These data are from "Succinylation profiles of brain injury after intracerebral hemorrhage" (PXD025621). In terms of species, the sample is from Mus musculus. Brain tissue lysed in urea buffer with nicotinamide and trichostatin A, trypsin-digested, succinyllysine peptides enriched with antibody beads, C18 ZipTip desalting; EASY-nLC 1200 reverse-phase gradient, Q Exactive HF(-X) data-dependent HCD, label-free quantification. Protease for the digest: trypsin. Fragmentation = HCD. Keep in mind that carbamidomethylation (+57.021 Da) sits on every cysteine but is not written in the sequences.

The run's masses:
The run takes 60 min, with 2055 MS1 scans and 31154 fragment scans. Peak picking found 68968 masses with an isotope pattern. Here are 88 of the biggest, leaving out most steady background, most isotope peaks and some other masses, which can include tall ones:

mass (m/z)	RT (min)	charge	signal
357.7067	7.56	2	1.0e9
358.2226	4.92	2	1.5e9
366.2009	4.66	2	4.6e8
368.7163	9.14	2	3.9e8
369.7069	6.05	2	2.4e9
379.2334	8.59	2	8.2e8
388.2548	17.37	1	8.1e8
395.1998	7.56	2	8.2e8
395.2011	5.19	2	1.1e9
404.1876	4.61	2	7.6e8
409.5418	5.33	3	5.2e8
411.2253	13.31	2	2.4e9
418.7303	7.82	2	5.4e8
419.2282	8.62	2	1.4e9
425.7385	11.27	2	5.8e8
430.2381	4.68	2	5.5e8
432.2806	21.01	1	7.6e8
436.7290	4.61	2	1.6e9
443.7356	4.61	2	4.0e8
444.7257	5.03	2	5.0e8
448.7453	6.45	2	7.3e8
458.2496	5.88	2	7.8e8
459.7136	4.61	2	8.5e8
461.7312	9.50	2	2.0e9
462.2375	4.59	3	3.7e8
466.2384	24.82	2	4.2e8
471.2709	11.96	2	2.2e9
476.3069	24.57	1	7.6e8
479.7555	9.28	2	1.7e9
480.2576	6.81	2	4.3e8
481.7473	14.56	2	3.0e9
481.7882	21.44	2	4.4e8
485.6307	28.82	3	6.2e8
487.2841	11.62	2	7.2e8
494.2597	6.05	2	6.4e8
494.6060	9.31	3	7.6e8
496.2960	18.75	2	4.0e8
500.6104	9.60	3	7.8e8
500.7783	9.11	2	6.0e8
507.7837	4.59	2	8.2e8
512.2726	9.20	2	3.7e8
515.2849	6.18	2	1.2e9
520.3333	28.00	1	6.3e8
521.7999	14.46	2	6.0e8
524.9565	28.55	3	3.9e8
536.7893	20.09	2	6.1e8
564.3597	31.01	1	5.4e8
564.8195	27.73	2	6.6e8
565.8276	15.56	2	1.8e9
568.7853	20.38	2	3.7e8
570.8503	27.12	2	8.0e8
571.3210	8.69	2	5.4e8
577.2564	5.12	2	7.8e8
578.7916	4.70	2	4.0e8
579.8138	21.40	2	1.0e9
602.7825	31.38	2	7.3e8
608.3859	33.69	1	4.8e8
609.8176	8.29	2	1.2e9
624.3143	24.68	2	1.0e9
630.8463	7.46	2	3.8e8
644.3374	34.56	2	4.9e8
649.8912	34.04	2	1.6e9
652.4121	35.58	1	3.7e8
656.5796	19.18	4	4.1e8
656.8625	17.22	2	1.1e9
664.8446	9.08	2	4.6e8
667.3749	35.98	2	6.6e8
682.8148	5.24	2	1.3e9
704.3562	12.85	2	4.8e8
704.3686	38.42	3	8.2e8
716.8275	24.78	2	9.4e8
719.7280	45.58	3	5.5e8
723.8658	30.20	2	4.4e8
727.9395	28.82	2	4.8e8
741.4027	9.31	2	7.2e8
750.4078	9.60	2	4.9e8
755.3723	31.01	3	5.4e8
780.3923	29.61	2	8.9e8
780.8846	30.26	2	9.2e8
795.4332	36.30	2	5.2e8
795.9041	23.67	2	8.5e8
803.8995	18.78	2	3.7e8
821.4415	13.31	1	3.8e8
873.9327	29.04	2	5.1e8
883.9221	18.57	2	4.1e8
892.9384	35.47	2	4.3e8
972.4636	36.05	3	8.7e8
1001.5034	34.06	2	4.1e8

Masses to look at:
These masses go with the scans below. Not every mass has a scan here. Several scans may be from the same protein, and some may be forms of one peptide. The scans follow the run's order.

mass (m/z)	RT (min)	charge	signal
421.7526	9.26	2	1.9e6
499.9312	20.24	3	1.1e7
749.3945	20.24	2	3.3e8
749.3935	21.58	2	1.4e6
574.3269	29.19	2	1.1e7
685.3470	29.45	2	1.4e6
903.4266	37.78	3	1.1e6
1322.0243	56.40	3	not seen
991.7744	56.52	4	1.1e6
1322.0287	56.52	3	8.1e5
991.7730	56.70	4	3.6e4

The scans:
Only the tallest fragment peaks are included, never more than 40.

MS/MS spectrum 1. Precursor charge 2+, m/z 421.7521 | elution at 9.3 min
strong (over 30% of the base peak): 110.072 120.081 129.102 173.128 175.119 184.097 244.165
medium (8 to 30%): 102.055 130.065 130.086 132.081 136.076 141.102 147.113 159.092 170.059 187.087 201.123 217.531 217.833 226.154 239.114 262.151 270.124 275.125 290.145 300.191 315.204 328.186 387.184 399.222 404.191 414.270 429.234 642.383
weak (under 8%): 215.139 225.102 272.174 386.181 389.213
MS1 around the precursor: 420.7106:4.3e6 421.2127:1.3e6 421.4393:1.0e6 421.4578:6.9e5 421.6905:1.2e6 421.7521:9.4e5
Suggested sequence: SLK[Succinyl]VAPK
How sure: 90%
Competing matches: -
Protein: Cytochrome b-c1 complex subunit 2, mitochondrial (Uqcrc2, Q9DB77)
Explained peaks: 129.102 [y(1)-H2O], 130.086 [y(1)-NH3], 147.113 [y(1)], 173.128 [a(2)], 201.123 [b(2)], 226.154 [y(2)-H2O], 244.165 [y(2)], 315.204 [y(3)], 399.222 [int(K[Succinyl]VA)], 414.270 [y(4)], 429.234 [b(3)], 642.383 [y(5)]

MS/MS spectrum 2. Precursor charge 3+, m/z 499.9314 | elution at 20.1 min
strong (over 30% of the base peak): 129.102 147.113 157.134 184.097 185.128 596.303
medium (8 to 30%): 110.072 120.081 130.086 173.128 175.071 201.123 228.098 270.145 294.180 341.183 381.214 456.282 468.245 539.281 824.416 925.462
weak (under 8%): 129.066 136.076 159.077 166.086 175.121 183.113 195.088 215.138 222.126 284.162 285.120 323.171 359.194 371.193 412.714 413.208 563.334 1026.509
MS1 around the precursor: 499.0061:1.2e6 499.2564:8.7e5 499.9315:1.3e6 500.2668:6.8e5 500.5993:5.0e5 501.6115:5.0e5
Suggested sequence: LASSLTTK[Succinyl]GASSFK
How sure: 99%
Competing matches: -
Protein: Cytochrome b-c1 complex subunit 2, mitochondrial (Uqcrc2, Q9DB77)
Explained peaks: 120.081 [imm F], 129.066 [int(GA)], 129.102 [y(1)-H2O], 130.086 [y(1)-NH3], 147.113 [y(1)], 157.134 [a(2)], 159.077 [int(AS)], 173.128 [int(SL-CO)], 175.071 [int(SS)], 183.113 [int(SL-H2O)], 185.128 [b(2)], 201.123 [int(SL)], 215.138 [int(LT)], 270.145 [y(5)^2], 294.180 [y(2)], 341.183 [b(4)-H2O], 359.194 [b(4)], 381.214 [y(3)], 412.714 [y(7)^2], 468.245 [y(4)], 539.281 [y(5)], 596.303 [y(6)], 824.416 [y(7)], 925.462 [y(8)], 1026.509 [y(9)]

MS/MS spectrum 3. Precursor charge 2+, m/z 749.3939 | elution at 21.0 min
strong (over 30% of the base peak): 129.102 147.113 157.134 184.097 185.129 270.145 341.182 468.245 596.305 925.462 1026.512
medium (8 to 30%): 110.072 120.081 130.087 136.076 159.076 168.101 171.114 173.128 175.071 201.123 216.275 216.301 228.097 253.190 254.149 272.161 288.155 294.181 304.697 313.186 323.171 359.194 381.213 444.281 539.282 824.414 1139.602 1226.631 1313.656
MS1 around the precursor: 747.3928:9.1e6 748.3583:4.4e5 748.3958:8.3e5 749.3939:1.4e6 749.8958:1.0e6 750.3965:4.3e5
Same neutral mass as scan 2, in a different charge state. The peaks in common include that scan's y(2), y(3), y(4), y(5), y(6), y(7), y(8) and y(9).
Suggested sequence: LASSLTTK[Succinyl]GASSFK
How sure: 99%
Competing matches: -
Protein: Cytochrome b-c1 complex subunit 2, mitochondrial (Uqcrc2, Q9DB77)
Explained peaks: 120.081 [imm F], 129.102 [y(1)-H2O], 130.087 [y(1)-NH3], 147.113 [y(1)], 157.134 [a(2)], 159.076 [int(AS)], 173.128 [int(SL-CO)], 175.071 [int(SS)], 185.129 [b(2)], 201.123 [int(SL)], 254.149 [b(3)-H2O], 270.145 [int(SSL-H2O)], 272.161 [b(3)], 288.155 [int(SSL)], 294.181 [y(2)], 341.182 [b(4)-H2O], 359.194 [b(4)], 381.213 [y(3)], 468.245 [y(4)], 539.282 [y(5)], 596.305 [y(6)], 824.414 [y(7)], 925.462 [y(8)], 1026.512 [y(9)], 1139.602 [y(10)], 1226.631 [y(11)], 1313.656 [y(12)]

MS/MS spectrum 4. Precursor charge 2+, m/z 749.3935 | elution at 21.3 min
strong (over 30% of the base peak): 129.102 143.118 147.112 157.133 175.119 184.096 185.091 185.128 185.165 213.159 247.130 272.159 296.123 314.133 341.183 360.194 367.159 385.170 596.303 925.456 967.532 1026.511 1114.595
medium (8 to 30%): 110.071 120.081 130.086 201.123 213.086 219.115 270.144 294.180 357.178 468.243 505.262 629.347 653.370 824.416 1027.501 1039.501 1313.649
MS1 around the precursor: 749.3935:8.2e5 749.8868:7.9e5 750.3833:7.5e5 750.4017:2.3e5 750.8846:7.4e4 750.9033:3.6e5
The same neutral mass as scan 2, at another charge. The peaks in common include that scan's b(2), y(1), y(2), y(4), y(6), y(7), y(8) and y(9).
Suggested sequence: LASSLTTK[Succinyl]GASSFK
How sure: 99%
Competing matches: -
Protein: Cytochrome b-c1 complex subunit 2, mitochondrial (Uqcrc2, Q9DB77)
Explained peaks: 120.081 [imm F], 129.102 [y(1)-H2O], 130.086 [y(1)-NH3], 147.112 [y(1)], 157.133 [a(2)], 185.128 [b(2)], 272.159 [b(3)], 294.180 [y(2)], 341.183 [b(4)-H2O], 357.178 [int(K[Succinyl]GA)], 468.243 [y(4)], 596.303 [y(6)], 824.416 [y(7)], 925.456 [y(8)], 1026.511 [y(9)], 1313.649 [y(12)]

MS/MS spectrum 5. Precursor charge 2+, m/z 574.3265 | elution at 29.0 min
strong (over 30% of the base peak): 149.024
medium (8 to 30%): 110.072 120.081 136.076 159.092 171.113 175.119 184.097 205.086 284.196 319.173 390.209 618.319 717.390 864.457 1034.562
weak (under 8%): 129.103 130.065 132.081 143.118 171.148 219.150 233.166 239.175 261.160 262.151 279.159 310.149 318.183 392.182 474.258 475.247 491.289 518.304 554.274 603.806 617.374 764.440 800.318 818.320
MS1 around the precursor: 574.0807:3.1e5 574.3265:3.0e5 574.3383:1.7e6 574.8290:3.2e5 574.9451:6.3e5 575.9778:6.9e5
Suggested sequence: IGLFVK[Succinyl]AGSR
How sure: 99%
Competing matches: -
Protein: Cytochrome b-c1 complex subunit 2, mitochondrial (Uqcrc2, Q9DB77)
Explained peaks: 120.081 [imm F], 143.118 [a(2)], 171.113 [b(2)], 175.119 [y(1)], 262.151 [y(2)], 284.196 [b(3)], 318.183 [int(GLF)], 319.173 [y(3)], 390.209 [y(4)], 618.319 [y(5)], 717.390 [y(6)], 864.457 [y(7)], 1034.562 [y(9)]

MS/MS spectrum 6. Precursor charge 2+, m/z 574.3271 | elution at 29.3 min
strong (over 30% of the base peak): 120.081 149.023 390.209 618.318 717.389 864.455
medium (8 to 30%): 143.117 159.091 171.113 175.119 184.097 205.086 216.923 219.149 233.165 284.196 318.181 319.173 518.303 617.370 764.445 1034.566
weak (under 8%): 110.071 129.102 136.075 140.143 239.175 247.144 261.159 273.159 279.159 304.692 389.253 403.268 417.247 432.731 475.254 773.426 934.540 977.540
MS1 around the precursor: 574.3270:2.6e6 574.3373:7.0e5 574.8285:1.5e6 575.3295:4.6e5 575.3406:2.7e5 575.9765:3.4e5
The same precursor as scan 5 and at about the same time. The peaks in common include that scan's b(3), y(1), y(3), y(4), y(5), y(6), y(7) and y(9).
Suggested sequence: IGLFVK[Succinyl]AGSR
How sure: 99%
Competing matches: -
Protein: Cytochrome b-c1 complex subunit 2, mitochondrial (Uqcrc2, Q9DB77)
Explained peaks: 120.081 [imm F], 143.117 [a(2)], 171.113 [b(2)], 175.119 [y(1)], 219.149 [int(FV-CO)], 233.165 [int(LF-CO)], 247.144 [int(FV)], 261.159 [int(LF)], 284.196 [b(3)], 318.181 [int(GLF)], 319.173 [y(3)], 390.209 [y(4)], 417.247 [int(GLFV)], 432.731 [y(7)^2], 475.254 [int(FVK[Succinyl])], 618.318 [y(5)], 717.389 [y(6)], 864.455 [y(7)], 977.540 [y(8)], 1034.566 [y(9)]

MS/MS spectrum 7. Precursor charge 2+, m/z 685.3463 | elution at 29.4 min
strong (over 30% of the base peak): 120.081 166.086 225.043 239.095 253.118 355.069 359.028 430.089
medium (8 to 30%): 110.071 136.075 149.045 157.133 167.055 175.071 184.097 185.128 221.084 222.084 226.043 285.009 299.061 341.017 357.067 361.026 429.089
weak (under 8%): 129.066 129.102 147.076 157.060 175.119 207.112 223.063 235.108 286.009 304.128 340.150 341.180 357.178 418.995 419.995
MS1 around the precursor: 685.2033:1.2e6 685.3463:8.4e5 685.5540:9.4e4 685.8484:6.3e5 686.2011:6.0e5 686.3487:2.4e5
Suggested sequence: LASSLTTK[Succinyl]GASSF
How sure: 40%
Competing matches: -
Protein: Cytochrome b-c1 complex subunit 2, mitochondrial (Uqcrc2, Q9DB77), if the peptide is right
Explained peaks: 120.081 [imm F], 157.133 [a(2)], 166.086 [y(1)], 185.128 [b(2)], 235.108 [y(2)-H2O], 253.118 [y(2)], 340.150 [y(3)], 341.180 [b(4)-H2O], 357.178 [int(K[Succinyl]GA)]

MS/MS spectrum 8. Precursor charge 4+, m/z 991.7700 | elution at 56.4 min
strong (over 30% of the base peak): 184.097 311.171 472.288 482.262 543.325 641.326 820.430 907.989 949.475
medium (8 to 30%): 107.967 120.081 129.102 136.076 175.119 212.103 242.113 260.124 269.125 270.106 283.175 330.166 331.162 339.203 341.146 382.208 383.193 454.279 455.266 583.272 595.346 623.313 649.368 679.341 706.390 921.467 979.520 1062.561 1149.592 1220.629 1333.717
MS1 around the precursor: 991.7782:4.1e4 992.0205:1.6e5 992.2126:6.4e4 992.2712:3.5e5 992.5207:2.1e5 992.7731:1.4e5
Suggested sequence: TSAAPGGVPLQPQDLEFTK[Succinyl]LPNGLVIASLENYAPLSR
How sure: 90%
Competing matches: -
Protein: Cytochrome b-c1 complex subunit 2, mitochondrial (Uqcrc2, Q9DB77)
Explained peaks: 120.081 [imm F], 136.076 [imm Y], 175.119 [y(1)], 212.103 [int(PN)], 242.113 [b(3)-H2O], 260.124 [b(3)], 269.125 [int(PNG)], 311.171 [int(PGGV)], 330.166 [int(TK[Succinyl])], 331.162 [b(4)], 339.203 [int(PLQ)], 341.146 [int(PQD)], 382.208 [int(LPNG)], 454.279 [y(4)-H2O], 455.266 [y(4)-NH3], 472.288 [y(4)], 543.325 [y(5)], 583.272 [int(PQDLE)], 623.313 [b(8)-H2O], 641.326 [b(8)], 679.341 [int(PLQPQD)], 706.390 [y(6)], 820.430 [y(7)], 949.475 [y(8)], 979.520 [b(11)], 1062.561 [y(9)], 1149.592 [y(10)], 1220.629 [y(11)], 1333.717 [y(12)]

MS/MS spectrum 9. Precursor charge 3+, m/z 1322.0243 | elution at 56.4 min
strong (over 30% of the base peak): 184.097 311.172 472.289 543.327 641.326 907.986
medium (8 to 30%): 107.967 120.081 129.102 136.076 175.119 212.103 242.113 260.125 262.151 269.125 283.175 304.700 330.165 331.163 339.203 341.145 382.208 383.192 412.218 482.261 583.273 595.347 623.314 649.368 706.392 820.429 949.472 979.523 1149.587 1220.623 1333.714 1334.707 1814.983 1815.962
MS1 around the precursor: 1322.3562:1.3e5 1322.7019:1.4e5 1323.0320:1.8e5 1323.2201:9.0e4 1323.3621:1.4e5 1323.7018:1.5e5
The same neutral mass as scan 8, at another charge and at about the same time. Recurring here: that scan's y(4), y(5), y(6), y(7), y(8), y(10), y(11) and y(12).
Suggested sequence: TSAAPGGVPLQPQDLEFTK[Succinyl]LPNGLVIASLENYAPLSR
How sure: 90%
Competing matches: -
Protein: Cytochrome b-c1 complex subunit 2, mitochondrial (Uqcrc2, Q9DB77)
Explained peaks: 120.081 [imm F], 136.076 [imm Y], 175.119 [y(1)], 212.103 [int(PN)], 242.113 [b(3)-H2O], 260.125 [b(3)], 262.151 [y(2)], 269.125 [int(PNG)], 311.172 [int(PGGV)], 330.165 [int(TK[Succinyl])], 331.163 [b(4)], 339.203 [int(PLQ)], 341.145 [int(PQD)], 382.208 [int(LPNG)], 472.289 [y(4)], 543.327 [y(5)], 583.273 [int(PQDLE)], 623.314 [b(8)-H2O], 641.326 [b(8)], 706.392 [y(6)], 820.429 [y(7)], 949.472 [y(8)], 979.523 [b(11)], 1149.587 [y(10)], 1220.623 [y(11)], 1333.714 [y(12)], 1334.707 [y(12)+i]

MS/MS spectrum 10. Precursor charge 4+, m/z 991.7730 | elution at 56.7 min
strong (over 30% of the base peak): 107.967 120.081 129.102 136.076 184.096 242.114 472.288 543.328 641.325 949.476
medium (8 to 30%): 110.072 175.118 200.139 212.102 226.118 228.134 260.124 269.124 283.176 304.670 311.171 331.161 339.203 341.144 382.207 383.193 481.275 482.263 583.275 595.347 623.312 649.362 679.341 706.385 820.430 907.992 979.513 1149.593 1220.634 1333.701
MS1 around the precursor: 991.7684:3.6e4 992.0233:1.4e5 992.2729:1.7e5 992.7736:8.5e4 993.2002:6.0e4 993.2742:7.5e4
The same neutral mass as scan 9, in a different charge state and at about the same time. Recurring here: scan 9's y(4), y(5), y(6), y(7), y(8), y(10), y(11) and y(12).
Suggested sequence: TSAAPGGVPLQPQDLEFTK[Succinyl]LPNGLVIASLENYAPLSR
How sure: 90%
Competing matches: -
Protein: Cytochrome b-c1 complex subunit 2, mitochondrial (Uqcrc2, Q9DB77)
Explained peaks: 120.081 [imm F], 136.076 [imm Y], 175.118 [y(1)], 212.102 [int(PN)], 226.118 [int(QP)], 228.134 [y(4)-NH3^2], 242.114 [b(3)-H2O], 260.124 [b(3)], 269.124 [int(PNG)], 311.171 [int(PGGV)], 331.161 [b(4)], 339.203 [int(PLQ)], 341.144 [int(PQD)], 382.207 [int(LPNG)], 472.288 [y(4)], 481.275 [int(PNGLV)], 543.328 [y(5)], 583.275 [int(PQDLE)], 623.312 [b(8)-H2O], 641.325 [b(8)], 679.341 [int(PLQPQD)], 706.385 [y(6)], 820.430 [y(7)], 949.476 [y(8)], 979.513 [b(11)], 1149.593 [y(10)], 1220.634 [y(11)], 1333.701 [y(12)]

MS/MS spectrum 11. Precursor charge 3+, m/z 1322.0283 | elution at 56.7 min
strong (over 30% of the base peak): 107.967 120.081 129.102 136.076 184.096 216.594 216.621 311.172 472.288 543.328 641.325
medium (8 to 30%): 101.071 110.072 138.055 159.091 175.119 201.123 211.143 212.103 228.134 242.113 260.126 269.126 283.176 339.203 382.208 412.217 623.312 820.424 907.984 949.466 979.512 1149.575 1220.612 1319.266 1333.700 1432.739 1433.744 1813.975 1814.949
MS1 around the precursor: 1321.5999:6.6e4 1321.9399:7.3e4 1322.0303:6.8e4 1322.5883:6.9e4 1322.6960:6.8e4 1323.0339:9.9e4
Same neutral mass as scan 10, in a different charge state and at about the same time. The peaks in common include that scan's y(1), y(4), y(5), y(7), y(8), y(10), y(11) and y(12).
Suggested sequence: TSAAPGGVPLQPQDLEFTK[Succinyl]LPNGLVIASLENYAPLSR
How sure: 90%
Competing matches: -
Protein: Cytochrome b-c1 complex subunit 2, mitochondrial (Uqcrc2, Q9DB77)
Explained peaks: 101.071 [imm Q], 120.081 [imm F], 136.076 [imm Y], 175.119 [y(1)], 201.123 [int(SL)], 211.143 [int(PL)], 212.103 [int(PN)], 228.134 [y(4)-NH3^2], 242.113 [b(3)-H2O], 260.126 [b(3)], 269.126 [int(PNG)], 311.172 [int(PGGV)], 339.203 [int(PLQ)], 382.208 [int(LPNG)], 472.288 [y(4)], 543.328 [y(5)], 623.312 [b(8)-H2O], 641.325 [b(8)], 820.424 [y(7)], 949.466 [y(8)], 979.512 [b(11)], 1149.575 [y(10)], 1220.612 [y(11)], 1333.700 [y(12)], 1432.739 [b(15)], 1433.744 [b(15)+i], 1813.975 [y(17)]

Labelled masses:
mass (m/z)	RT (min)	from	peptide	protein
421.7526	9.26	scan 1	SLK[Succinyl]VAPK	Uqcrc2
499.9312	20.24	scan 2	LASSLTTK[Succinyl]GASSFK	Uqcrc2
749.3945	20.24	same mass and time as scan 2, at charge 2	LASSLTTK[Succinyl]GASSFK	Uqcrc2
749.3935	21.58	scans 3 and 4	LASSLTTK[Succinyl]GASSFK	Uqcrc2
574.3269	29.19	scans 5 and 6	IGLFVK[Succinyl]AGSR	Uqcrc2
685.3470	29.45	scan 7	LASSLTTK[Succinyl]GASSF (only a guess)	Uqcrc2, if the peptide is right
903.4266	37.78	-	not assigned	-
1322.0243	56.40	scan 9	TSAAPGGVPLQPQDLEFTK[Succinyl]LPNGLVIASLENYAPLSR	Uqcrc2
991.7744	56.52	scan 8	TSAAPGGVPLQPQDLEFTK[Succinyl]LPNGLVIASLENYAPLSR	Uqcrc2
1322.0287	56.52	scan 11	TSAAPGGVPLQPQDLEFTK[Succinyl]LPNGLVIASLENYAPLSR	Uqcrc2
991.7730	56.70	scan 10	TSAAPGGVPLQPQDLEFTK[Succinyl]LPNGLVIASLENYAPLSR	Uqcrc2

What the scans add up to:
- Scans 1, 2, 3, 4, 5, 6, 8, 9, 10 and 11: 4 peptides of Cytochrome b-c1 complex subunit 2, mitochondrial (Uqcrc2, Q9DB77). These scans cover residues 15-21, 24-70 and 85-98 of its 453 residues. Scan 7 may belong here too.